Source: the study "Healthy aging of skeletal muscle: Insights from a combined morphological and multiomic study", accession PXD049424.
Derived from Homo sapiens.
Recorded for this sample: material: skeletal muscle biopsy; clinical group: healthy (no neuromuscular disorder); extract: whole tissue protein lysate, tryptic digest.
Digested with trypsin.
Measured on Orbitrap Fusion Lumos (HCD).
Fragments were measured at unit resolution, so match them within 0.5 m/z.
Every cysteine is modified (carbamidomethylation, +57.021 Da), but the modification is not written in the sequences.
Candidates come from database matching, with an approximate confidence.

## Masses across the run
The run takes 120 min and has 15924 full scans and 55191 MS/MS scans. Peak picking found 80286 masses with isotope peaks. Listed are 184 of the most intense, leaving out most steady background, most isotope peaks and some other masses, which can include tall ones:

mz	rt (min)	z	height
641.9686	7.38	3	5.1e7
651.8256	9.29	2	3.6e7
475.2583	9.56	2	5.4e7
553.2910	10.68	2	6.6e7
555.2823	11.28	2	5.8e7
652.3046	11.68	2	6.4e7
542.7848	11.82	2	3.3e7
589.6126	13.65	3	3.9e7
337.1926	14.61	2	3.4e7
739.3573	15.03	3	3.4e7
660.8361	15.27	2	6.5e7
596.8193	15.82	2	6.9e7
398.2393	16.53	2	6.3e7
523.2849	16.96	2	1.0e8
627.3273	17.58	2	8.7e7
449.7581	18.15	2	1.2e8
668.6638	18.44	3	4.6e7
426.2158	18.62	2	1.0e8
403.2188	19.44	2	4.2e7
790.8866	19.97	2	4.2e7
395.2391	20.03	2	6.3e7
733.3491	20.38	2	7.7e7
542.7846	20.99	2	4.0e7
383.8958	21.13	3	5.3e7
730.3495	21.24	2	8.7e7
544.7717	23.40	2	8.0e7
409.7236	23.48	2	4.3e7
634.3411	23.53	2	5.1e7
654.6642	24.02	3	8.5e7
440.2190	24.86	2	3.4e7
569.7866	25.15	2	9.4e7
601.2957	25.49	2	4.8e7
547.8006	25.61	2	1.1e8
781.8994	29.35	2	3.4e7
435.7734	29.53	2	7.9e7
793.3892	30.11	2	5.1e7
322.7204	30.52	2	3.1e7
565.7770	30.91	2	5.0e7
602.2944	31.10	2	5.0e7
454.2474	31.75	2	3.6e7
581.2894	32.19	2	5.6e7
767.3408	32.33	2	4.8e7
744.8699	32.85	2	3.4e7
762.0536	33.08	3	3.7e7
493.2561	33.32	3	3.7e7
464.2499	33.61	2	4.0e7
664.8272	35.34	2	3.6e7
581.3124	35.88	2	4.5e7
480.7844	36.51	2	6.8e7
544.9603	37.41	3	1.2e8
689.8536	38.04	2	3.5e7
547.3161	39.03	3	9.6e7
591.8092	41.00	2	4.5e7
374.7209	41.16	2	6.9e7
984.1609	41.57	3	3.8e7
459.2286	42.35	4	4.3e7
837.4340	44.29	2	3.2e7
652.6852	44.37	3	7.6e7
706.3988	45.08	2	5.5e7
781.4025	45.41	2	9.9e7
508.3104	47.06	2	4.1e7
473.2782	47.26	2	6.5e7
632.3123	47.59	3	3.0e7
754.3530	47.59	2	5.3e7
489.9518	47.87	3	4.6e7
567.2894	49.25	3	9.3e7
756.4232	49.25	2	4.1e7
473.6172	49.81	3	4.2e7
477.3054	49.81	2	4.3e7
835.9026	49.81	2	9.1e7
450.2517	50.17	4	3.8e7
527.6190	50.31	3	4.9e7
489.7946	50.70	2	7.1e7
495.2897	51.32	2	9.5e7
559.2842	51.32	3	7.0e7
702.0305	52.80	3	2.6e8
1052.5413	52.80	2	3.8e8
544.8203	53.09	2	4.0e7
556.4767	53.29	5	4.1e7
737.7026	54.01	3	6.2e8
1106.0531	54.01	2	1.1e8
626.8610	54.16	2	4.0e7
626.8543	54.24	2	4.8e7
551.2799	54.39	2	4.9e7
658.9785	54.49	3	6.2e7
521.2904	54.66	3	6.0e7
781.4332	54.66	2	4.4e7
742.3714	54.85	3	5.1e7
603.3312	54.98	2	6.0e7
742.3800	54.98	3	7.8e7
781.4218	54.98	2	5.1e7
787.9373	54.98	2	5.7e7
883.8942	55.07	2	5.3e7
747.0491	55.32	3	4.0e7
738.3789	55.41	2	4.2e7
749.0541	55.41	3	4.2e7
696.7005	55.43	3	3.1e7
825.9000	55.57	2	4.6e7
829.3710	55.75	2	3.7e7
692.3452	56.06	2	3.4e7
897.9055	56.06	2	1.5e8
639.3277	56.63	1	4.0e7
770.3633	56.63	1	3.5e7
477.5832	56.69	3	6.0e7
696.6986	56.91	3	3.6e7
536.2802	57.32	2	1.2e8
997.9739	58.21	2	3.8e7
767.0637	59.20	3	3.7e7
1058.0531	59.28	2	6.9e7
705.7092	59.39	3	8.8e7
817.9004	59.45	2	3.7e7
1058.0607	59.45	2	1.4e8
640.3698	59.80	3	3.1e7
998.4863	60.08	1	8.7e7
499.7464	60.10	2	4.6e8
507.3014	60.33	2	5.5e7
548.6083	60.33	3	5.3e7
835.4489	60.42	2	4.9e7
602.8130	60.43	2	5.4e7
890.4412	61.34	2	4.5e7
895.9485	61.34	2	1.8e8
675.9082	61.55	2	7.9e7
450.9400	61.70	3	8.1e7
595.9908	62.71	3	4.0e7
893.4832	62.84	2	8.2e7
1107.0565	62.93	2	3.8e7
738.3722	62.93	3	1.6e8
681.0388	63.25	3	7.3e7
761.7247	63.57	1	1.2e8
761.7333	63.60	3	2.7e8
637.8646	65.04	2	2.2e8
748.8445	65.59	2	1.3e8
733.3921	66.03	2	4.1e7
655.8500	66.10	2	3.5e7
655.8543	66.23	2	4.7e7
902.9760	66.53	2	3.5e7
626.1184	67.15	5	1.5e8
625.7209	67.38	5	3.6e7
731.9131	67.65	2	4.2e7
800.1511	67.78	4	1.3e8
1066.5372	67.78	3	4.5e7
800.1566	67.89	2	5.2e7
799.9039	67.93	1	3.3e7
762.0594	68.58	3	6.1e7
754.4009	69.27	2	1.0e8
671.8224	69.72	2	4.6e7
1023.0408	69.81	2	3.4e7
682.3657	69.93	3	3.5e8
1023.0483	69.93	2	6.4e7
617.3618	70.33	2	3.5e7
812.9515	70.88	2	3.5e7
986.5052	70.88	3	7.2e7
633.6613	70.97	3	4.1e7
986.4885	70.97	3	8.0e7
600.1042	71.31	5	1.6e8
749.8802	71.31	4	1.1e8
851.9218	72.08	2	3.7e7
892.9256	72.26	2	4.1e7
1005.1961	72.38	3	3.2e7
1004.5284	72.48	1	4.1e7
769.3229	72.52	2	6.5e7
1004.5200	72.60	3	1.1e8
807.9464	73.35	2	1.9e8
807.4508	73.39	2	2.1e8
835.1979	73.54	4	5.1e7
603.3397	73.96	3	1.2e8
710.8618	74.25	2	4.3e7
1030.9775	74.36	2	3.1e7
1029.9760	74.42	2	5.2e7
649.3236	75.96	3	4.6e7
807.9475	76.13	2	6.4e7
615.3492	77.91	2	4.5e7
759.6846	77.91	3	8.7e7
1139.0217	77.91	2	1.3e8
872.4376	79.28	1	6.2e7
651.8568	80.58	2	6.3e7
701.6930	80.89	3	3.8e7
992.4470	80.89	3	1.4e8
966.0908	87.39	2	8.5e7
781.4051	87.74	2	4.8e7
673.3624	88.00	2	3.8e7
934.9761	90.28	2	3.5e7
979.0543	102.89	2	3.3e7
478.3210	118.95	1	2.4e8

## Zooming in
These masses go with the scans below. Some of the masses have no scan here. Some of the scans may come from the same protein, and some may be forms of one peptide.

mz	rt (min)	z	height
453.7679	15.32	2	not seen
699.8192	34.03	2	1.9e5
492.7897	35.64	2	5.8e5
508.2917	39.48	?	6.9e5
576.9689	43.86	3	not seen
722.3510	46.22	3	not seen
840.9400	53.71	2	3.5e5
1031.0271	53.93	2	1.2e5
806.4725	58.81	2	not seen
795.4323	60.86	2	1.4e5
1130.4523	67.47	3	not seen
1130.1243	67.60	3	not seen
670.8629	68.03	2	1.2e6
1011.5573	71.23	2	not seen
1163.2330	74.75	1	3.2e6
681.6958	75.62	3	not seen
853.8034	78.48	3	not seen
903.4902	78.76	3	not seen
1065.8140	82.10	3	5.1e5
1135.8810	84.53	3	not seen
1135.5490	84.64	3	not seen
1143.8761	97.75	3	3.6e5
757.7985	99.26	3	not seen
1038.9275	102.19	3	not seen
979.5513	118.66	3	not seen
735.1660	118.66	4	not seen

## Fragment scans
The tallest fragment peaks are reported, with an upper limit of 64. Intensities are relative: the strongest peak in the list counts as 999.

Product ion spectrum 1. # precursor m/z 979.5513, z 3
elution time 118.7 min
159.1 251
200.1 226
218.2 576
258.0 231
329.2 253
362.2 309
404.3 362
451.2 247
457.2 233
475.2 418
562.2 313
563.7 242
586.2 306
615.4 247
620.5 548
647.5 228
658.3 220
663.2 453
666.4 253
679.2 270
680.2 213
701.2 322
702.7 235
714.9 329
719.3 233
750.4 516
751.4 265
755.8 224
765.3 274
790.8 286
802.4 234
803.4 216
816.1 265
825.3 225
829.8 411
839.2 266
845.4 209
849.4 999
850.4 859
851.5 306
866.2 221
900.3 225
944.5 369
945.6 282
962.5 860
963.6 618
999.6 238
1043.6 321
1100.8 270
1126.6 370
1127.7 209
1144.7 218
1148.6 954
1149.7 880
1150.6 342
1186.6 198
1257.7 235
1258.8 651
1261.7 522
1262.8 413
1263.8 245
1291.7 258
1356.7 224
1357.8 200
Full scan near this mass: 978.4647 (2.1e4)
Marked peaks:
| m/z | ion |
|---|---|
| 218.2 | y2 |
| 404.3 | y3 |
| 475.2 | y4 |
| 562.2 | y5 |
| 663.2 | y6 |
| 750.4 | y7 |
| 849.4 | y8 |
| 962.5 | y9 |
| 1148.6 | y10 |
| 1261.7 | y11 |
| 790.8 | y14++ |
| 845.4 | b7 |
| 944.5 | b8 |
| 1043.6 | b9 |
| 1144.7 | b10 |
| 1257.7 | b11 |
| 1356.7 | b12 |
| 679.2 | b12++ |
| 714.9 | b13++ |
| 765.3 | b14++ |
| 200.1 | y2-H2O |
| 457.2 | y4-H2O |
| 1126.6 | b10-H2O |
| 755.8 | y13++ or b14-H2O++ |
| 159.1 | imm. W |
| 751.4 | y7 isotope |
| 945.6 | b8 isotope |
| 963.6 | y9 isotope |
| 1127.7 | b10-H2O isotope |
| 1262.8 | y11 isotope |
| 1357.8 | b12 isotope |
Proposed peptide: KLPMIDFVVTLVATFLWLVSTSAWAK
Probability correct: 99%
Protein: Synaptophysin-like protein 1 (SYPL1, Q16563)

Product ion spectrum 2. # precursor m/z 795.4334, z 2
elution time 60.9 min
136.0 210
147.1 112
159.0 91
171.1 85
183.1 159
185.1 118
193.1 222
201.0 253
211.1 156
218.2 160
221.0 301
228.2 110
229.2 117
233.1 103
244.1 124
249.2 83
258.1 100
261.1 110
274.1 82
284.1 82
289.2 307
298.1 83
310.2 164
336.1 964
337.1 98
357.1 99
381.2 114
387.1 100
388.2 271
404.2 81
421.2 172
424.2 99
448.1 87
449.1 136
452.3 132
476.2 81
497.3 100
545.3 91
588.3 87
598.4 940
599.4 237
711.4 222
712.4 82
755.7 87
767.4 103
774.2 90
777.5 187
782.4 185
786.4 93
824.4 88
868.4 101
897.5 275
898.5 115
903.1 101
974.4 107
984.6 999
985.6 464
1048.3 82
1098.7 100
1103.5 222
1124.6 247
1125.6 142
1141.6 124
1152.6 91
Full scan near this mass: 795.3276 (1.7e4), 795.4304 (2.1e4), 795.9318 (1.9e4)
Marked peaks:
| m/z | ion |
|---|---|
| 147.1 | y1 |
| 218.2 | y2 |
| 289.2 | y3 |
| 388.2 | y4 |
| 598.4 | y6 |
| 711.4 | y7 |
| 782.4 | y8 |
| 897.5 | y9 |
| 984.6 | y10 |
| 1141.6 | y11 |
| 221.0 | b2 |
| 336.1 | b3 |
| 449.1 | b4 |
| 1124.6 | y11-NH3 |
| 588.3 | b5-H2O |
| 974.4 | b9-H2O |
| 193.1 | a2 |
| 421.2 | a4 |
| 786.4 | precursor-H2O++ |
| 136.0 | imm. Y |
| 599.4 | y6 isotope |
| 712.4 | y7 isotope |
| 898.5 | y9 isotope |
| 985.6 | y10 isotope |
| 1125.6 | y11-NH3 isotope |
Proposed peptide: GYDLR[+0.9840]SDAIPIVAAK
Probability correct: 90%
Protein: Nebulin (NEB, P20929)

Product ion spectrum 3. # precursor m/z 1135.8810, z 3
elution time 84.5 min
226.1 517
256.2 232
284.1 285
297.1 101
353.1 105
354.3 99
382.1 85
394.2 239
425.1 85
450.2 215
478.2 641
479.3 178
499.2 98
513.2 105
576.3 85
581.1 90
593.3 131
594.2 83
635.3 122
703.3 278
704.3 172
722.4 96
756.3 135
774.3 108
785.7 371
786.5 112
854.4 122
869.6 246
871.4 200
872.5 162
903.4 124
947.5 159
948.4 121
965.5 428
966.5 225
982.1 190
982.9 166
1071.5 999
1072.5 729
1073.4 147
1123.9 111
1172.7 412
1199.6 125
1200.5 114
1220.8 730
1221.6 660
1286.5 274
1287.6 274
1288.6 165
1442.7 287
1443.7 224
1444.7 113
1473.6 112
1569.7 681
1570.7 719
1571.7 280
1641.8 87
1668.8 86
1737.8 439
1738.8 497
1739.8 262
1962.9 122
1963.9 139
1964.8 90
Marked peaks:
| m/z | ion |
|---|---|
| 478.2 | y4 |
| 593.3 | y5 |
| 297.1 | y5++ |
| 756.3 | y6 |
| 903.4 | y7 |
| 1071.5 | y9 |
| 1200.5 | y10 |
| 1287.6 | y11 |
| 1473.6 | y12 |
| 1570.7 | y13 |
| 1641.8 | y14 |
| 1738.8 | y15 |
| 1123.9 | y19++ |
| 1172.7 | y20++ |
| 1220.8 | y21++ |
| 965.5 | b11 |
| 1442.7 | b15 |
| 576.3 | y5-NH3 |
| 226.1 | b3-H2O |
| 947.5 | b11-H2O |
| 479.3 | y4 isotope |
| 948.4 | b11-H2O isotope |
| 966.5 | b11 isotope |
| 1072.5 | y9 isotope |
| 1288.6 | y11 isotope |
| 1443.7 | b15 isotope |
| 1571.7 | y13 isotope |
| 1739.8 | y15 isotope |
Proposed peptide: GVSSPIAGPAQPPPWPQPAPWSQ[+0.9840]PAFYDSSER
Probability correct: 45%
Alternatives: GVSSPIAGPAQPPPWPQPAPWSQPAFYDSSER via the M+1 peak (15%); GVSSPIAGPAQPPPWPQ[+0.9840]PAPWSQPAFYDSSER (15%)
Protein: Synaptopodin-2 (SYNPO2, Q9UMS6), if the peptide is right

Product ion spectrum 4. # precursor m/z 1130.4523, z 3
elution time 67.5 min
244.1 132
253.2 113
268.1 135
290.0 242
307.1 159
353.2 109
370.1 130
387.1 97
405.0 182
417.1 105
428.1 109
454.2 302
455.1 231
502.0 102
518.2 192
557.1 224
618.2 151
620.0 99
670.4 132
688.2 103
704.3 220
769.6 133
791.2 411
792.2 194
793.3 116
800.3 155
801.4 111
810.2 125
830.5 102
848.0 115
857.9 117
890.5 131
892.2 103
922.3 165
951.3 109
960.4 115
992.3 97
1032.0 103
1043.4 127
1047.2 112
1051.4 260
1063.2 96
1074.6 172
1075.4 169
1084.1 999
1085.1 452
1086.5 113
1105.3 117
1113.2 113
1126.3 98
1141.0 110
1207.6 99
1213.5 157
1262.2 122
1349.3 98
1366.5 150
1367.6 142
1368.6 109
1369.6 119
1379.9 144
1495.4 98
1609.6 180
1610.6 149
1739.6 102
Marked peaks:
| m/z | ion |
|---|---|
| 307.1 | y2 |
| 454.2 | y3 |
| 704.3 | y5 |
| 791.2 | y6 |
| 1207.6 | y10 |
| 1367.6 | y11 |
| 1739.6 | y15 |
| 1084.1 | y19++ |
| 290.0 | b2 |
| 405.0 | b3 |
| 518.2 | b4 |
| 922.3 | b7 |
| 387.1 | b3-H2O |
| 890.5 | y7 or b15++ |
| 792.2 | y6 isotope |
| 1368.6 | y11 isotope |
Proposed peptide: CEDIDECSTIPGICEGGECTN[+0.9840]TVSSYFCK
Probability correct: 65%
Alternatives: CEDIDECSTIPGICEGGECTNTVSSYFCK via the M+1 peak (10%)
Protein: Fibrillin-1 (FBN1, P35555), if the peptide is right

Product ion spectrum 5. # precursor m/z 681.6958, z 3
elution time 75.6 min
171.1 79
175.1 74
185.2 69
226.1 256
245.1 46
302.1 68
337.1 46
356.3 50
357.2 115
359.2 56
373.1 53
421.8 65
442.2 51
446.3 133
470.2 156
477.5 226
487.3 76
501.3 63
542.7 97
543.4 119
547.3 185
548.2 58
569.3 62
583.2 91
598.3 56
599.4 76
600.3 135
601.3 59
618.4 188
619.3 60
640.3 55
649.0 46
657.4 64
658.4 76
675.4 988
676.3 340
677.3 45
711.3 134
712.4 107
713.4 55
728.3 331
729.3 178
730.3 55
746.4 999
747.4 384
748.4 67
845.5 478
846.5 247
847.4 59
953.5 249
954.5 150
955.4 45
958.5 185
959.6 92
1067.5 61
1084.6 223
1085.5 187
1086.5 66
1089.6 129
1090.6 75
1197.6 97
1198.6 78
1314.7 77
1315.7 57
Marked peaks:
| m/z | ion |
|---|---|
| 175.1 | y1 |
| 359.2 | y3 |
| 446.3 | y4 |
| 547.3 | y5 |
| 618.4 | y6 |
| 675.4 | y7 |
| 746.4 | y8 |
| 845.5 | y9 |
| 958.5 | y10 |
| 1089.6 | y11 |
| 1314.7 | y13 |
| 171.1 | b2 |
| 302.1 | b3 |
| 373.1 | b4 |
| 487.3 | b5 |
| 600.3 | b6 |
| 543.4 | b10++ |
| 1198.6 | b11 |
| 657.4 | y7-H2O |
| 649.0 | y13-H2O++ |
| 470.2 | b5-NH3 |
| 583.2 | b6-NH3 |
| 711.3 | b7-H2O |
| 1067.5 | b10-H2O |
| 640.3 | b12-H2O++ |
| 548.2 | y5 isotope |
| 619.3 | y6 isotope |
| 676.3 | y7 isotope |
| 747.4 | y8 isotope |
| 846.5 | y9 isotope |
| 959.6 | y10 isotope |
| 1090.6 | y11 isotope |
| 1315.7 | y13 isotope |
Proposed peptide: VAMANIQ[+0.9840]PQMLVAGATSIAR
Probability correct: 50%
Alternatives: VAMANIQPQ[+0.9840]MLVAGATSIAR (35%); VAMANIQPQMLVAGATSIAR via the M+1 peak (5%)
Protein: Vinculin (VCL, P18206)

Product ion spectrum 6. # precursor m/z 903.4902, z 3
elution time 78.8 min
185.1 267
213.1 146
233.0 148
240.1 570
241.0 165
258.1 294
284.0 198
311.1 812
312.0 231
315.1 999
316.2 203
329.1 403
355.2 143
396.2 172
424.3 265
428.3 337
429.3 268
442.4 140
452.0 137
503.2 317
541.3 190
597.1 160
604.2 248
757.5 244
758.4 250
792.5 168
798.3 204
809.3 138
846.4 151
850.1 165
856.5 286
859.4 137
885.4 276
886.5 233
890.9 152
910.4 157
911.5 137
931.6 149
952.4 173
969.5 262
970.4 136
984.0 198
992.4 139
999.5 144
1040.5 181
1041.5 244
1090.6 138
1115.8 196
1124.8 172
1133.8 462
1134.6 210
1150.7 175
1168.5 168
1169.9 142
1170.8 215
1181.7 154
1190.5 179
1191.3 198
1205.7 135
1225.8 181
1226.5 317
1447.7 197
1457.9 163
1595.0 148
Marked peaks:
| m/z | ion |
|---|---|
| 315.1 | y3 |
| 428.3 | y4 |
| 541.3 | y5 |
| 757.5 | y7 |
| 856.5 | y8 |
| 969.5 | y9 |
| 1040.5 | y10 |
| 1457.9 | y14 |
| 1595.0 | y15 |
| 798.3 | y15++ |
| 1133.8 | y21++ |
| 1190.5 | y22++ |
| 1225.8 | y23++ |
| 258.1 | b2 |
| 329.1 | b3 |
| 1150.7 | y11-H2O |
| 1124.8 | y21-H2O++ |
| 240.1 | b2-H2O |
| 311.1 | b3-H2O |
| 970.4 | y9 isotope |
Proposed peptide: EQALSTLQLEHTSTQALVSELLPAK via the M+1 peak
Probability correct: 90%
Protein: Nuclear mitotic apparatus protein 1 (NUMA1, Q14980)

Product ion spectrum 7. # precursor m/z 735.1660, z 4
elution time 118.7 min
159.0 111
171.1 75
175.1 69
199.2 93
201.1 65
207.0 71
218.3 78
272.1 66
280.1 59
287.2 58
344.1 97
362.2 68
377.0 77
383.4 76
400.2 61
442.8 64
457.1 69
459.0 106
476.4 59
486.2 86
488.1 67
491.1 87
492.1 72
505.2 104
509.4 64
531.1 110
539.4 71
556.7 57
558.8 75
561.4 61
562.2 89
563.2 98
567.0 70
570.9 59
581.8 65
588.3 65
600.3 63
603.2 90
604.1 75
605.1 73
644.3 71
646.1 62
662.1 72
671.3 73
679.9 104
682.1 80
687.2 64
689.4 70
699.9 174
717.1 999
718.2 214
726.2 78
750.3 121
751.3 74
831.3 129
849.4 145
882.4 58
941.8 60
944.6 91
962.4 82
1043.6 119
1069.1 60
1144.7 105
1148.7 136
Marked peaks:
| m/z | ion |
|---|---|
| 218.3 | y2 |
| 562.2 | y5 |
| 750.3 | y7 |
| 849.4 | y8 |
| 962.4 | y9 |
| 1148.7 | y10 |
| 944.6 | b8 |
| 1043.6 | b9 |
| 1144.7 | b10 |
| 201.1 | y2-NH3 |
| 831.3 | y8-H2O or y15-H2O++ |
| 159.0 | imm. W |
| 751.3 | y7 isotope |
Proposed peptide: KLPMIDFVVTLVATFLWLVSTSAWAK via the M+1 peak
Probability correct: 90%
Protein: Synaptophysin-like protein 1 (SYPL1, Q16563)

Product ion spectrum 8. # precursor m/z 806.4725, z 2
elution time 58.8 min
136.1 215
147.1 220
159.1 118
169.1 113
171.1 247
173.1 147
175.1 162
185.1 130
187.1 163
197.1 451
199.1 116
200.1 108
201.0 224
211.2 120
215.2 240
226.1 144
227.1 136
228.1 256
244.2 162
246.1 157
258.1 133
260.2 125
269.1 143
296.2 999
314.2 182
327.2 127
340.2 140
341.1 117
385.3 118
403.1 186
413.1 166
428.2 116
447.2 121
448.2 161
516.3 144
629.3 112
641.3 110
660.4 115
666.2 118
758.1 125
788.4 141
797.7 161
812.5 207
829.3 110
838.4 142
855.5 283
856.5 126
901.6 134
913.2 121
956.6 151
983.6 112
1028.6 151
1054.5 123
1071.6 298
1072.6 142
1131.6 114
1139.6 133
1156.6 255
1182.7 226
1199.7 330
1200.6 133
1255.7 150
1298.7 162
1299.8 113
Marked peaks:
| m/z | ion |
|---|---|
| 147.1 | y1 |
| 246.1 | y2 |
| 403.1 | y3 |
| 516.3 | y4 |
| 855.5 | y7 |
| 956.6 | y8 |
| 1071.6 | y9 |
| 1199.7 | y10 |
| 1298.7 | y11 |
| 215.2 | b2 |
| 314.2 | b3 |
| 413.1 | b4 |
| 983.6 | b9 |
| 228.1 | y2-H2O |
| 1182.7 | y10-NH3 |
| 197.1 | b2-H2O |
| 296.2 | b3-H2O |
| 187.1 | a2 |
| 385.3 | a4 or y3-H2O |
| 797.7 | precursor-H2O++ |
| 856.5 | y7 isotope |
| 1072.6 | y9 isotope |
| 1200.6 | y10 isotope |
| 1299.8 | y11 isotope |
Proposed peptide: ITVVQDTPEILR[+0.9840]VK
Probability correct: 90%
Protein: Nebulin (NEB, P20929)

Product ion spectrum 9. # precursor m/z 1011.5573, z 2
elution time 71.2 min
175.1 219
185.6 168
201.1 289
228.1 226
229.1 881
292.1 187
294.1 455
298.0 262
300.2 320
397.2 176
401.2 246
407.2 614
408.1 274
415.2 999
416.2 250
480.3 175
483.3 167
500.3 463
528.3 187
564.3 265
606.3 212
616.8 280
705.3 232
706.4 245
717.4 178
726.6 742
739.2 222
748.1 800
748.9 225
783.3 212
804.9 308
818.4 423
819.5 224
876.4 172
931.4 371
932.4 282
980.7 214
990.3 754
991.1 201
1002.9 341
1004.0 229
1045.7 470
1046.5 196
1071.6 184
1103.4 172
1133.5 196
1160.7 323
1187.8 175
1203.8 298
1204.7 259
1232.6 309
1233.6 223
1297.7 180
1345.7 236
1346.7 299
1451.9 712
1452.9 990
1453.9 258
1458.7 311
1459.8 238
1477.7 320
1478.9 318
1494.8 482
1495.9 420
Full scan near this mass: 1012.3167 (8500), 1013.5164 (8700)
Marked peaks:
| m/z | ion |
|---|---|
| 294.1 | y2 |
| 407.2 | y3 |
| 564.3 | y4 |
| 1203.8 | y10 |
| 1494.8 | y13 |
| 748.1 | y13++ |
| 804.9 | y14++ |
| 229.1 | b2 |
| 300.2 | b3 |
| 415.2 | b4 |
| 528.3 | b5 |
| 876.4 | b9 |
| 1133.5 | b11 |
| 1232.6 | b12 |
| 616.8 | b12++ |
| 1345.7 | b13 |
| 1458.7 | b14 |
| 397.2 | b4-H2O |
| 201.1 | a2 |
| 1002.9 | precursor-H2O++ |
| 416.2 | b4 isotope |
| 1204.7 | y10 isotope |
| 1233.6 | b12 isotope |
| 1459.8 | b14 isotope |
| 1495.9 | y13 isotope |
Proposed peptide: VEADIPGHGQEVLIR[+0.9840]LFK
Probability correct: 90%
Protein: Myoglobin (MB, P02144)

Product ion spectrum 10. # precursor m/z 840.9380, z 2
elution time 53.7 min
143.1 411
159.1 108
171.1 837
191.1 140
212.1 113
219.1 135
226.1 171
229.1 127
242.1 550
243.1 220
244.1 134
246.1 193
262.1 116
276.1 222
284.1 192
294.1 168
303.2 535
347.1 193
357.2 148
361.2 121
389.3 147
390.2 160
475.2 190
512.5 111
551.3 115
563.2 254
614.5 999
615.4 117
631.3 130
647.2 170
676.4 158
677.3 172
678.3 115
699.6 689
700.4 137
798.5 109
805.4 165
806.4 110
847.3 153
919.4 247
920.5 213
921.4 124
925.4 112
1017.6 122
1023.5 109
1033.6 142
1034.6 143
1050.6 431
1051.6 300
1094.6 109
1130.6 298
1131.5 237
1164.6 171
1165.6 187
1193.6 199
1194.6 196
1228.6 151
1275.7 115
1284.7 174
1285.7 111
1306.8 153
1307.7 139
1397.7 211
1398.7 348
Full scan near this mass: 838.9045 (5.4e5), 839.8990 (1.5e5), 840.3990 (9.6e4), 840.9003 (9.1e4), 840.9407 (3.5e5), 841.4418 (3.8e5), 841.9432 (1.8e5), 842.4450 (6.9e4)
Marked peaks:
| m/z | ion |
|---|---|
| 246.1 | y2 |
| 1050.6 | y9 |
| 1164.6 | y10 |
| 805.4 | y14++ |
| 171.1 | b2 |
| 242.1 | b3 |
| 389.3 | b4 |
| 631.3 | b6 |
| 1094.6 | b10 |
| 1193.6 | b11 |
| 1306.8 | b12 |
| 229.1 | y2-NH3 |
| 357.2 | y3-H2O |
| 1033.6 | y9-NH3 |
| 1275.7 | y11-NH3 |
| 143.1 | a2 |
| 361.2 | a4 |
| 1165.6 | a11 |
| 1051.6 | y9 isotope |
| 1307.7 | b12 isotope |
Proposed peptide: AVAFQNPQTHVIENL
Probability correct: 99%
Protein: Cytochrome b-c1 complex subunit 2, mitochondrial (UQCRC2, P22695)

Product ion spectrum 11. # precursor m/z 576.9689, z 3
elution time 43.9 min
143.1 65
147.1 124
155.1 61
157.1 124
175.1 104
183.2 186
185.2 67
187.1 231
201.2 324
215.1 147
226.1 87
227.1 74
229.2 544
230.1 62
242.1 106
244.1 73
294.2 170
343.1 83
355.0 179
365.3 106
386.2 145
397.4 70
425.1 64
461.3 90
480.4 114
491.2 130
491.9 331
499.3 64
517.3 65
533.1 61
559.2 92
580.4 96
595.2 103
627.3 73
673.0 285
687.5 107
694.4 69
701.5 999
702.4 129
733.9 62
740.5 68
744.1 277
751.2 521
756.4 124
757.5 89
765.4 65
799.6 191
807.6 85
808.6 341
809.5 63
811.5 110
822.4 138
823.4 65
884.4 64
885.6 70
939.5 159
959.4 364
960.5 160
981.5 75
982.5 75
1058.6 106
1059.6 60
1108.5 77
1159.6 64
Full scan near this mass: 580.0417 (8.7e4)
Marked peaks:
| m/z | ion |
|---|---|
| 147.1 | y1 |
| 294.2 | y2 |
| 365.3 | y3 |
| 183.2 | y3++ |
| 595.2 | y5 |
| 694.4 | y6 |
| 822.4 | y7 |
| 959.4 | y8 |
| 480.4 | y8++ |
| 1058.6 | y9 |
| 1159.6 | y10 |
| 580.4 | y10++ |
| 673.0 | y13++ |
| 701.5 | y14++ |
| 751.2 | y15++ |
| 808.6 | y16++ |
| 229.2 | b2 |
| 499.3 | b6 |
| 386.2 | b9++ |
| 799.6 | y16-H2O++ |
| 201.2 | a2 |
| 559.2 | b12-NH3++ or b12-H2O++ |
| 823.4 | y7 isotope |
| 960.5 | y8 isotope |
| 1059.6 | y9 isotope |
Proposed peptide: LDVGGGATVHQVTEAFK
Probability correct: 99%
Protein: Succinate--CoA ligase [ADP-forming] subunit beta, mitochondrial (SUCLA2, Q9P2R7)

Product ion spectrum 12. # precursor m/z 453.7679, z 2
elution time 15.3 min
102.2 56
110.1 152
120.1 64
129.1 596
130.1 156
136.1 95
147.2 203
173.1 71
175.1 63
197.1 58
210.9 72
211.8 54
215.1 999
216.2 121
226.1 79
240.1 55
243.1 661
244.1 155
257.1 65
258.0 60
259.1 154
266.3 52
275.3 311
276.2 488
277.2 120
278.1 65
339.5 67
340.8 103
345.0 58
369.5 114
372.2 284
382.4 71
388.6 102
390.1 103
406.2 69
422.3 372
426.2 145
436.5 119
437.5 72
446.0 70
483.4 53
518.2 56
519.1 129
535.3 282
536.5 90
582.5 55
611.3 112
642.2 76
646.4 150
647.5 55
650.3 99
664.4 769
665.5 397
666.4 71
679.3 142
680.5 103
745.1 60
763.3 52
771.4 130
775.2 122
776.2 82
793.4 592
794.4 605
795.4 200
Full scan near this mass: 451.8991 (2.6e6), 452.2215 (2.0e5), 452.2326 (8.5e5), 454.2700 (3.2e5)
Marked peaks:
| m/z | ion |
|---|---|
| 147.2 | y1 |
| 275.3 | y2 |
| 422.3 | y3 |
| 535.3 | y4 |
| 664.4 | y5 |
| 793.4 | y6 |
| 243.1 | b2 |
| 372.2 | b3 |
| 129.1 | y1-H2O |
| 257.1 | y2-H2O |
| 646.4 | y5-H2O |
| 215.1 | a2 |
| 120.1 | imm. F |
| 536.5 | y4 isotope |
| 647.5 | y5-H2O isotope |
| 665.5 | y5 isotope |
Proposed peptide: IEEIFKK
Probability correct: 90%

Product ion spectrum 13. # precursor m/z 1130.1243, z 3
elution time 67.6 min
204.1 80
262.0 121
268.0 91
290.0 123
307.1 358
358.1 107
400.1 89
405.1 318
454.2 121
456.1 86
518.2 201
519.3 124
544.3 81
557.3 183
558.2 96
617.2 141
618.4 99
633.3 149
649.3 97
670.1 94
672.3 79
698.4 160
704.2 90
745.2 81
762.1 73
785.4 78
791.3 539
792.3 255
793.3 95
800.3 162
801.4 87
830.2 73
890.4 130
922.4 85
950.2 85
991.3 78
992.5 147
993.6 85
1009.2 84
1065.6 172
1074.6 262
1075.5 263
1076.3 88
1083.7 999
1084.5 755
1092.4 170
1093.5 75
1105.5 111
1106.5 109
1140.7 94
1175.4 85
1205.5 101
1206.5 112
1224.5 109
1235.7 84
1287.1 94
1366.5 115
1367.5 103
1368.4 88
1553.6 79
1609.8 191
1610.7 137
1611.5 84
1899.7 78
Marked peaks:
| m/z | ion |
|---|---|
| 307.1 | y2 |
| 454.2 | y3 |
| 617.2 | y4 |
| 704.2 | y5 |
| 791.3 | y6 |
| 890.4 | y7 |
| 1105.5 | y9 |
| 1206.5 | y10 |
| 1366.5 | y11 |
| 1609.8 | y14 |
| 950.2 | y16++ |
| 1083.7 | y19++ |
| 290.0 | b2 |
| 405.1 | b3 |
| 518.2 | b4 |
| 633.3 | b5 |
| 762.1 | b6 |
| 922.4 | b7 |
| 1009.2 | b8 |
| 1074.6 | y19-H2O++ |
| 1205.5 | b10-H2O |
| 262.0 | a2 |
| 792.3 | y6 isotope |
| 1367.5 | y11 isotope |
| 1610.7 | y14 isotope |
Proposed peptide: CEDIDECSTIPGICEGGECTNTVSSYFCK
Probability correct: 99%
Protein: Fibrillin-1 (FBN1, P35555)

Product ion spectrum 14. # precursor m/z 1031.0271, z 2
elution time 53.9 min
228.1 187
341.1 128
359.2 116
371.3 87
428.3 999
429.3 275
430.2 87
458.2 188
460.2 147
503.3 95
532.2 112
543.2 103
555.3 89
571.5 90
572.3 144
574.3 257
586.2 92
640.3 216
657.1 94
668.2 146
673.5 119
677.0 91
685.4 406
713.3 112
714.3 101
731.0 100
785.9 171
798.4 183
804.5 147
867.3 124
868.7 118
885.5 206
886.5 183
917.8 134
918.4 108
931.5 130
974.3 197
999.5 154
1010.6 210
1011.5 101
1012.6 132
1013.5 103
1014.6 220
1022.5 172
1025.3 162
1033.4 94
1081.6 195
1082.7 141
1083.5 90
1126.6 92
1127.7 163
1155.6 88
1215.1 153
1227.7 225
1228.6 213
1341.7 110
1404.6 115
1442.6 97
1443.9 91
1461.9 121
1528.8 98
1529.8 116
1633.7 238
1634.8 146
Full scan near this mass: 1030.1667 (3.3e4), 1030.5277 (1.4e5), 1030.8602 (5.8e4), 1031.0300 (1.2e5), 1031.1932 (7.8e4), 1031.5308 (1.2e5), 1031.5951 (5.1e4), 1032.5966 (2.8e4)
Marked peaks:
| m/z | ion |
|---|---|
| 428.3 | y4 |
| 543.2 | y5 |
| 713.3 | y7 |
| 885.5 | y9 |
| 1126.6 | y11 |
| 1227.7 | y12 |
| 1528.8 | y15 |
| 532.2 | b5 |
| 1404.6 | b14 |
| 429.3 | y4 isotope |
| 1228.6 | y12 isotope |
| 1529.8 | y15 isotope |
Proposed peptide: KACGDSTLTQITAGLDPVGR via the M+1 peak
Probability correct: 55%
Protein: Guanine nucleotide-binding protein G(I)/G(S)/G(T) subunit beta-2 (GNB2, P62879), if the peptide is right

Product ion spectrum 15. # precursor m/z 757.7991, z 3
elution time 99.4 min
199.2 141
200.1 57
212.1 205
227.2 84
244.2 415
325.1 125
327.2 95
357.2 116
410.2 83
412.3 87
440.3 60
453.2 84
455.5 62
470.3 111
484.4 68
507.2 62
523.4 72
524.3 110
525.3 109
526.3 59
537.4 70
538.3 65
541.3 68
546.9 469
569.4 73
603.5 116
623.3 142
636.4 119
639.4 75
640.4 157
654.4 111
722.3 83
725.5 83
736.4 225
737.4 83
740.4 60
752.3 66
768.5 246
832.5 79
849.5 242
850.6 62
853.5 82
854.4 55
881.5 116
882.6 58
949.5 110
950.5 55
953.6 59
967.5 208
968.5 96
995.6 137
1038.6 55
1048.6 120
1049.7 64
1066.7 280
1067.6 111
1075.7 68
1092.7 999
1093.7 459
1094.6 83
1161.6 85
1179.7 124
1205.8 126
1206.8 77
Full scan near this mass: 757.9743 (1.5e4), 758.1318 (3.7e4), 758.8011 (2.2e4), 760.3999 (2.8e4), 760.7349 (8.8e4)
Marked peaks:
| m/z | ion |
|---|---|
| 244.2 | y2 |
| 357.2 | y3 |
| 470.3 | y4 |
| 569.4 | y5 |
| 640.4 | y6 |
| 768.5 | y7 |
| 881.5 | y8 |
| 995.6 | y9 |
| 1092.7 | y10 |
| 546.9 | y10++ |
| 1205.8 | y11 |
| 603.5 | y11++ |
| 227.2 | b2 |
| 440.3 | b5 |
| 541.3 | b6 |
| 654.4 | b7 |
| 725.5 | b8 |
| 853.5 | b9 |
| 967.5 | b11 |
| 484.4 | b11++ |
| 1066.7 | b12 |
| 1179.7 | b13 |
| 453.2 | y4-NH3 |
| 623.3 | y6-NH3 |
| 1075.7 | y10-NH3 |
| 523.4 | b6-H2O |
| 636.4 | b7-H2O |
| 1048.6 | b12-H2O |
| 1161.6 | b13-H2O |
| 199.2 | a2 |
| 412.3 | a5 |
| 854.4 | b9 isotope |
| 968.5 | b11 isotope |
| 1049.7 | b12-H2O isotope |
| 1067.6 | b12 isotope |
| 1093.7 | y10 isotope |
| 1206.8 | y11 isotope |
Proposed peptide: LLGGVTIAQGGVLPNIQAVLLPK
Probability correct: 99%
Protein: Histone H2AX (H2AX, P16104) (or a close relative)

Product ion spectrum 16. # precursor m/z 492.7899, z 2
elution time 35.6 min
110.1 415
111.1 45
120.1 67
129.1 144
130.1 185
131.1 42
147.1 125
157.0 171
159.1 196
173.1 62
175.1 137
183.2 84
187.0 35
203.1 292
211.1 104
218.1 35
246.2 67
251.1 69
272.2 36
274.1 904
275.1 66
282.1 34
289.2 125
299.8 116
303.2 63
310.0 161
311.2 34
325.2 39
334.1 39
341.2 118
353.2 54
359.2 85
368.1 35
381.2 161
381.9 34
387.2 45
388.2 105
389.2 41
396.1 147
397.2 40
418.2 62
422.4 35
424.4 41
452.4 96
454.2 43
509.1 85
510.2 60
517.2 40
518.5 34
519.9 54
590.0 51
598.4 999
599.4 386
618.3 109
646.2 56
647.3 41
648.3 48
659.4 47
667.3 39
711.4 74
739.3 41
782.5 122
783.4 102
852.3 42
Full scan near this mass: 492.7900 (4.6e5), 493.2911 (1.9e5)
Compared with scan 2, the neutral mass is about 605.29 Da lighter. Recurring here: scan 2's y1, y2, y3, y4, y6, y7 and y8.
Marked peaks:
| m/z | ion |
|---|---|
| 147.1 | y1 |
| 218.1 | y2 |
| 289.2 | y3 |
| 388.2 | y4 |
| 598.4 | y6 |
| 299.8 | y6++ |
| 711.4 | y7 |
| 782.5 | y8 |
| 203.1 | b2 |
| 274.1 | b3 |
| 387.2 | b4 |
| 129.1 | y1-H2O |
| 130.1 | y1-NH3 |
| 272.2 | y3-NH3 |
| 175.1 | a2 |
| 246.2 | a3 |
| 359.2 | a4 |
| 599.4 | y6 isotope |
Proposed peptide: SDAIPIVAAK
Probability correct: 99%
Protein: Nebulin (NEB, P20929)

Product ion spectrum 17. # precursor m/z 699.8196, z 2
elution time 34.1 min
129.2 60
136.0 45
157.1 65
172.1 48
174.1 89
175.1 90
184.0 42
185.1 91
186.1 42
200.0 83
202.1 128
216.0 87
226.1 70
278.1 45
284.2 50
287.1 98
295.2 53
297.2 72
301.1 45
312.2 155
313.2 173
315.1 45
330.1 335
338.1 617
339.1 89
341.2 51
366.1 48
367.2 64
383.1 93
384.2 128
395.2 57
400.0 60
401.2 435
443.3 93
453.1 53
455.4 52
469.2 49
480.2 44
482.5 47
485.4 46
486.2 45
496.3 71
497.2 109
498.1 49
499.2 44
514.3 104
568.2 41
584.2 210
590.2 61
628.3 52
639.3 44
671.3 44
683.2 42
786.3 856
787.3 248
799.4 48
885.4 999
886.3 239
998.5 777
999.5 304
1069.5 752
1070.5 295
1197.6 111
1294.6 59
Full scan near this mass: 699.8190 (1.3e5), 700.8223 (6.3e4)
Marked peaks:
| m/z | ion |
|---|---|
| 175.1 | y1 |
| 338.1 | y2 |
| 453.1 | y3 |
| 584.2 | y4 |
| 786.3 | y6 |
| 885.4 | y7 |
| 443.3 | y7++ |
| 998.5 | y8 |
| 1069.5 | y9 |
| 1197.6 | y10 |
| 202.1 | b2 |
| 330.1 | b3 |
| 401.2 | b4 |
| 514.3 | b5 |
| 157.1 | y1-H2O |
| 184.0 | b2-H2O |
| 185.1 | b2-NH3 |
| 312.2 | b3-H2O |
| 313.2 | b3-NH3 |
| 383.1 | b4-H2O |
| 384.2 | b4-NH3 |
| 496.3 | b5-H2O |
| 497.2 | b5-NH3 |
| 174.1 | a2 |
| 136.0 | imm. Y |
| 498.1 | b5-NH3 isotope |
| 787.3 | y6 isotope |
| 886.3 | y7 isotope |
| 999.5 | y8 isotope |
| 1070.5 | y9 isotope |
Proposed peptide: NSQALVSDMDYR
Probability correct: 99%
Protein: Nebulin (NEB, P20929)

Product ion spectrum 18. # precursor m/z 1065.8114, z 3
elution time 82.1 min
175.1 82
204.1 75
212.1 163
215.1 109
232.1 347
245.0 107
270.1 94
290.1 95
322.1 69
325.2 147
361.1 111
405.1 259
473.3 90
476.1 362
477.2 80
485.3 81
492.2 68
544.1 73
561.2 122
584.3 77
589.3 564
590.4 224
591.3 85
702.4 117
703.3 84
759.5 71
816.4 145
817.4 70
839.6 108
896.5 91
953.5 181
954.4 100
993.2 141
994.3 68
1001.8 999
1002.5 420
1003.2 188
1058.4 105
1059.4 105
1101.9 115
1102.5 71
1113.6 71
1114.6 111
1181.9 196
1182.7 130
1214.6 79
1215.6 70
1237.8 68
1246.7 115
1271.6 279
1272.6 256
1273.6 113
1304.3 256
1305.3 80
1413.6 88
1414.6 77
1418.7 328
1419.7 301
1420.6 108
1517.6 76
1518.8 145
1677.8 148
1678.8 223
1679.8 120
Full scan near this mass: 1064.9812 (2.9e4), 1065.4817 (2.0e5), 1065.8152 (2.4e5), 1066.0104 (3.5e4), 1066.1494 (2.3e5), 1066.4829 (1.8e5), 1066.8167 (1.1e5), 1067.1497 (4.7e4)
Marked peaks:
| m/z | ion |
|---|---|
| 175.1 | y1 |
| 322.1 | y2 |
| 492.2 | y4 |
| 702.4 | y6 |
| 1114.6 | y9 |
| 1272.6 | y11 |
| 1419.7 | y12 |
| 1518.8 | y13 |
| 1678.8 | y14 |
| 896.5 | y15++ |
| 1001.8 | y17++ |
| 1058.4 | y18++ |
| 1101.9 | y19++ |
| 1246.7 | y21++ |
| 232.1 | b2 |
| 361.1 | b3 |
| 476.1 | b4 |
| 1517.6 | b13 |
| 759.5 | b13++ |
| 839.6 | b14++ |
| 1237.8 | y21-H2O++ |
| 215.1 | b2-NH3 |
| 204.1 | a2 |
| 589.3 | y5 or b5 |
| 953.5 | y16++ or b16-H2O++ |
| 993.2 | y17-H2O++ or b8 |
| 1181.9 | y20++ or b20-NH3++ |
| 1304.3 | y22++ or b22++ |
| 477.2 | b4 isotope |
| 1273.6 | y11 isotope |
| 1420.6 | y12 isotope |
| 1679.8 | y14 isotope |
Proposed peptide: ACEDIDECSLPNICVFGTCHN[+0.9840]LPGLFR
Probability correct: 65%
Alternatives: ACEDIDECSLPN[+0.9840]ICVFGTCHNLPGLFR (15%)
Protein: Fibrillin-1 (FBN1, P35555)

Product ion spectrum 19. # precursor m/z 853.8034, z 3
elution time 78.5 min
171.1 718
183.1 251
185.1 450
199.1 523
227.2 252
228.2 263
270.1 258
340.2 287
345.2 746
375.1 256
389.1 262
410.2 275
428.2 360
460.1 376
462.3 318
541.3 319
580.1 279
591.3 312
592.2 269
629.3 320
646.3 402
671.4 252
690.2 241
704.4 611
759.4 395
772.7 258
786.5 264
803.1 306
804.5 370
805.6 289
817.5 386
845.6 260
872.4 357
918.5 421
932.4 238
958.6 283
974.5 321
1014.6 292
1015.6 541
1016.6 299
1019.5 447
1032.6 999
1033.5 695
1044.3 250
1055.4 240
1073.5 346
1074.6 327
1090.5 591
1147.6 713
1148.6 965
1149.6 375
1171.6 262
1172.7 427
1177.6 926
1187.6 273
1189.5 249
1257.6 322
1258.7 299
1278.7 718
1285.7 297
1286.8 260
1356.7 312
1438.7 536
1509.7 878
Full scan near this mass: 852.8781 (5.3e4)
Marked peaks:
| m/z | ion |
|---|---|
| 375.1 | y3 |
| 462.3 | y4 |
| 591.3 | y5 |
| 704.4 | y6 |
| 817.5 | y7 |
| 918.5 | y8 |
| 1033.5 | y9 |
| 1189.5 | y10 |
| 759.4 | b7 |
| 974.5 | b9 |
| 1073.5 | b10 |
| 1257.6 | b12 |
| 629.3 | b12++ |
| 872.4 | b16++ |
| 1285.7 | y11-NH3 |
| 183.1 | b2-H2O |
| 1055.4 | b10-H2O |
| 1258.7 | b12 isotope |
| 1286.8 | y11-NH3 isotope |
Proposed peptide: LSVTDDKNTVLALRN[+0.9840]TLIESDLK
Probability correct: 85%
Protein: Nebulin (NEB, P20929)

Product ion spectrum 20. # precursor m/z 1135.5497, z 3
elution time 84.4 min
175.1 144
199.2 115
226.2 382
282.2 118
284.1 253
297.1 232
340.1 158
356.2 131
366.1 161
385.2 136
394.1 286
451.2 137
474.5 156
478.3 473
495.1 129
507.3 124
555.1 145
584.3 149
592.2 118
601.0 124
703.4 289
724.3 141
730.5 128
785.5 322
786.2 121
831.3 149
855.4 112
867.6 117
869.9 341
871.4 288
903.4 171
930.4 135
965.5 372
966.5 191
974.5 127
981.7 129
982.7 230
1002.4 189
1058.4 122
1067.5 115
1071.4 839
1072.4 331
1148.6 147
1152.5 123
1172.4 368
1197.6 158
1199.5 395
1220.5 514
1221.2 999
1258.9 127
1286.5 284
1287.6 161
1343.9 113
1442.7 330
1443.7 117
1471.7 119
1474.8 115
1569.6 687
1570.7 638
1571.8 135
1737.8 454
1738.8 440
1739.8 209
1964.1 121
Marked peaks:
| m/z | ion |
|---|---|
| 175.1 | y1 |
| 478.3 | y4 |
| 297.1 | y5++ |
| 903.4 | y7 |
| 974.5 | y8 |
| 1071.4 | y9 |
| 1199.5 | y10 |
| 1286.5 | y11 |
| 1569.6 | y13 |
| 785.5 | y13++ |
| 1737.8 | y15 |
| 869.9 | y15++ |
| 981.7 | y17++ |
| 1172.4 | y20++ |
| 1220.5 | y21++ |
| 965.5 | b11 |
| 1442.7 | b15 |
| 226.2 | b3-H2O |
| 584.3 | a7 |
| 966.5 | b11 isotope |
| 1072.4 | y9 isotope |
| 1287.6 | y11 isotope |
| 1443.7 | b15 isotope |
| 1570.7 | y13 isotope |
| 1738.8 | y15 isotope |
Proposed peptide: GVSSPIAGPAQPPPWPQPAPWSQPAFYDSSER
Probability correct: 90%
Protein: Synaptopodin-2 (SYNPO2, Q9UMS6)

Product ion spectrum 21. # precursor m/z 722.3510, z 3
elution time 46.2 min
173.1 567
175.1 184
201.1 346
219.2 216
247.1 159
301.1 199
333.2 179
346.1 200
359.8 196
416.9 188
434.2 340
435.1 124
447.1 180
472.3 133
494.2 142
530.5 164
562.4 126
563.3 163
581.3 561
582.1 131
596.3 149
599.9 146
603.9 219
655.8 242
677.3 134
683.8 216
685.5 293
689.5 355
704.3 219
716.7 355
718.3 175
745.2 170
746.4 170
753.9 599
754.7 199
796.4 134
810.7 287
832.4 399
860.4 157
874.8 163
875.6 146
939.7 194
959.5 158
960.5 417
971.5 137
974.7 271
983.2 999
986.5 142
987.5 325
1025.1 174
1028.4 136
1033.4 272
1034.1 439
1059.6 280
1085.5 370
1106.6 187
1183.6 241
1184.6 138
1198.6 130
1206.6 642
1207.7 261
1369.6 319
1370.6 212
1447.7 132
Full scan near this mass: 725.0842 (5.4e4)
Marked peaks:
| m/z | ion |
|---|---|
| 175.1 | y1 |
| 333.2 | y3 |
| 434.2 | y4 |
| 581.3 | y5 |
| 718.3 | y6 |
| 359.8 | y6++ |
| 832.4 | y7 |
| 416.9 | y7++ |
| 960.5 | y8 |
| 1059.6 | y9 |
| 530.5 | y9++ |
| 1206.6 | y10 |
| 1369.6 | y11 |
| 685.5 | y11++ |
| 753.9 | y12++ |
| 810.7 | y13++ |
| 939.7 | y15++ |
| 983.2 | y16++ |
| 655.8 | y16+++ |
| 1033.4 | y17++ |
| 689.5 | y17+++ |
| 201.1 | b2 |
| 796.4 | b7 |
| 959.5 | b8 |
| 1106.6 | b9 |
| 1447.7 | b12 |
| 563.3 | y5-H2O |
| 173.1 | a2 |
| 716.7 | precursor-H2O+++ |
| 435.1 | y4 isotope |
| 582.1 | y5 isotope |
| 1207.7 | y10 isotope |
| 1370.6 | y11 isotope |
Proposed peptide: VTSEELHYFVQNHFTSAR
Probability correct: 99%
Protein: Cytochrome b-c1 complex subunit 2, mitochondrial (UQCRC2, P22695)

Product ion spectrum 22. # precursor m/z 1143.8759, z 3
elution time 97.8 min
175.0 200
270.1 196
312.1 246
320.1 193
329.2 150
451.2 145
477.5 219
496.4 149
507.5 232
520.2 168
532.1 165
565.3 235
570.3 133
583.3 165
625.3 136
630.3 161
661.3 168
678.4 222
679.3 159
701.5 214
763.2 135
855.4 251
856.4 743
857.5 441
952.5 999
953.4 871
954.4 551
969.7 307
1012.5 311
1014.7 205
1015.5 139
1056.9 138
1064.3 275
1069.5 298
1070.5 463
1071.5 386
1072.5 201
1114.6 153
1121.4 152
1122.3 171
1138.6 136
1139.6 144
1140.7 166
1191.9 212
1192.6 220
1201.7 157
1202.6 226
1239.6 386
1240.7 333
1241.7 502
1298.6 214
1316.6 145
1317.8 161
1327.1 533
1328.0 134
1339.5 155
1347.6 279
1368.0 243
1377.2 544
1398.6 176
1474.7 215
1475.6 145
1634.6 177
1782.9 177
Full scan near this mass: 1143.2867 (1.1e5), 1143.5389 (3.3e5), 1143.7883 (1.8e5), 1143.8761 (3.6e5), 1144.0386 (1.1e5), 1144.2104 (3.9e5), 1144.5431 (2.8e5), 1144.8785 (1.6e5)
Marked peaks:
| m/z | ion |
|---|---|
| 312.1 | y2 |
| 496.4 | y4 |
| 583.3 | y5 |
| 856.4 | y8 |
| 1070.5 | y10 |
| 1201.7 | y11 |
| 1316.6 | y12 |
| 1474.7 | y14 |
| 1634.6 | y15 |
| 1064.3 | y19++ |
| 1192.6 | y22++ |
| 1241.7 | y23++ |
| 1327.1 | y25++ |
| 451.2 | b4 |
| 565.3 | b5 |
| 678.4 | b6 |
| 952.5 | y9-NH3 |
| 320.1 | b3-H2O |
| 661.3 | b6-NH3 |
| 175.0 | y1 or b2 |
| 969.7 | y9 or b18-H2O++ |
| 1298.6 | y24++ or y12-H2O |
| 857.5 | y8 isotope |
| 1071.5 | y10 isotope |
| 1475.6 | y14 isotope |
Proposed peptide: SSYLNIVGLVGSIDN[+0.9840]DFCGTDMTIGTDSALHR
Probability correct: 25%
Alternatives: SSYLNIVGLVGSIDNDFCGTDMTIGTDSALHR via the M+1 peak (15%)
Protein: ATP-dependent 6-phosphofructokinase, muscle type (PFKM, P08237), if the peptide is right

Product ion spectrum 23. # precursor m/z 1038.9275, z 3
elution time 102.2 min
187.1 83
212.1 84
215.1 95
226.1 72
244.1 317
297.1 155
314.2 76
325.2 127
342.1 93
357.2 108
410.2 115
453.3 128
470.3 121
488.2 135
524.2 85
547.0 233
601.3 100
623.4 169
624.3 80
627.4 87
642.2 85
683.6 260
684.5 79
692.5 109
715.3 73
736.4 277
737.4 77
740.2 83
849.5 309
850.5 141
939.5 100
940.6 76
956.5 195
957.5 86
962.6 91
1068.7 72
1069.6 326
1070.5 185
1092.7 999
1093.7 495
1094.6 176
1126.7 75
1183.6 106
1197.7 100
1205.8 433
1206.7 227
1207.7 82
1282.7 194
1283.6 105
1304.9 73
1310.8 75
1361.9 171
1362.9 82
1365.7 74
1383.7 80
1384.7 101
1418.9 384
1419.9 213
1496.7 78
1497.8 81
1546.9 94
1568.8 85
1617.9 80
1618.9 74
Marked peaks:
| m/z | ion |
|---|---|
| 244.1 | y2 |
| 357.2 | y3 |
| 470.3 | y4 |
| 1092.7 | y10 |
| 547.0 | y10++ |
| 1205.8 | y11 |
| 1304.9 | y12 |
| 1361.9 | y13 |
| 1418.9 | y14 |
| 1546.9 | y15 |
| 1617.9 | y16 |
| 962.6 | y28+++ |
| 488.2 | b4 |
| 601.3 | b5 |
| 715.3 | b6 |
| 956.5 | b8 |
| 1069.6 | b9 |
| 1126.7 | b10 |
| 1183.6 | b11 |
| 1282.7 | b12 |
| 642.2 | b12++ |
| 1383.7 | b13 |
| 692.5 | b13++ |
| 1496.7 | b14 |
| 226.1 | y2-H2O |
| 453.3 | y4-NH3 |
| 623.4 | y6-NH3 |
| 212.1 | b2-H2O |
| 342.1 | b3-NH3 |
| 939.5 | b8-NH3 |
| 1365.7 | b13-H2O |
| 624.3 | y6-NH3 isotope |
| 940.6 | b8-NH3 isotope |
| 957.5 | b8 isotope |
| 1070.5 | b9 isotope |
| 1093.7 | y10 isotope |
| 1206.7 | y11 isotope |
| 1283.6 | b12 isotope |
| 1362.9 | y13 isotope |
| 1419.9 | y14 isotope |
| 1497.8 | b14 isotope |
| 1618.9 | y16 isotope |
Proposed peptide: NDEELNKLLGGVTIAQGGVLPNIQAVLLPK via the M+1 peak
Probability correct: 90%
Protein: Histone H2AX (H2AX, P16104) (or a close relative)

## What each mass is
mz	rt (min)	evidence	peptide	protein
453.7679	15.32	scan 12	IEEIFKK	-
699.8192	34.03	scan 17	NSQALVSDMDYR	NEB
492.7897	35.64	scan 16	SDAIPIVAAK	NEB
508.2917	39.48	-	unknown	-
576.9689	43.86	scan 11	LDVGGGATVHQVTEAFK	SUCLA2
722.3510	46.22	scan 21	VTSEELHYFVQNHFTSAR	UQCRC2
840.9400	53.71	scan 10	AVAFQNPQTHVIENL	UQCRC2
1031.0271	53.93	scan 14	KACGDSTLTQITAGLDPVGR via the M+1 peak (uncertain)	GNB2, if the peptide is right
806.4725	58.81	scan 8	ITVVQDTPEILR[+0.9840]VK	NEB
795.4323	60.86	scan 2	GYDLR[+0.9840]SDAIPIVAAK	NEB
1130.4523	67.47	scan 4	CEDIDECSTIPGICEGGECTN[+0.9840]TVSSYFCK (uncertain)	FBN1, if the peptide is right
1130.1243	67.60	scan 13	CEDIDECSTIPGICEGGECTNTVSSYFCK	FBN1
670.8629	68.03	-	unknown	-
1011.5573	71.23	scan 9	VEADIPGHGQEVLIR[+0.9840]LFK	MB
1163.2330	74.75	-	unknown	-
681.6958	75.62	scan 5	VAMANIQ[+0.9840]PQMLVAGATSIAR (modification uncertain)	VCL
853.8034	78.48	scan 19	LSVTDDKNTVLALRN[+0.9840]TLIESDLK	NEB
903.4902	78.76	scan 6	EQALSTLQLEHTSTQALVSELLPAK via the M+1 peak	NUMA1
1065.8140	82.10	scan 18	ACEDIDECSLPNICVFGTCHN[+0.9840]LPGLFR (site uncertain)	FBN1
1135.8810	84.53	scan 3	GVSSPIAGPAQPPPWPQPAPWSQ[+0.9840]PAFYDSSER (only a guess)	SYNPO2, if the peptide is right
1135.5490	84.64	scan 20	GVSSPIAGPAQPPPWPQPAPWSQPAFYDSSER	SYNPO2
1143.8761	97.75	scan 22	SSYLNIVGLVGSIDN[+0.9840]DFCGTDMTIGTDSALHR (only a guess)	PFKM, if the peptide is right
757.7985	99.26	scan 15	LLGGVTIAQGGVLPNIQAVLLPK	H2AX (or a close relative)
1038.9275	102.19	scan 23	NDEELNKLLGGVTIAQGGVLPNIQAVLLPK via the M+1 peak	H2AX (or a close relative)
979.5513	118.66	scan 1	KLPMIDFVVTLVATFLWLVSTSAWAK	SYPL1
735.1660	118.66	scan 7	KLPMIDFVVTLVATFLWLVSTSAWAK via the M+1 peak	SYPL1

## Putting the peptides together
- Scans 2, 8, 16, 17 and 19: 5 peptides of Nebulin (NEB, P20929). These scans cover residues 3012-3026, 5772-5783, 7295-7317 and 7831-7844 of its 8525 residues.
- Scans 10 and 21: 2 peptides of Cytochrome b-c1 complex subunit 2, mitochondrial (UQCRC2, P22695). These scans cover residues 163-177 and 200-217 of its 453 residues.
- Scans 13 and 18: 2 peptides of Fibrillin-1 (FBN1, P35555). These scans cover residues 286-314 and 1443-1469 of its 2871 residues. Scan 4 may belong here too.
- Scans 15 and 23: 2 peptides of Histone H2AX (H2AX, P16104). These scans cover residues 90-119 of its 143 residues. Each could also come from a close relative.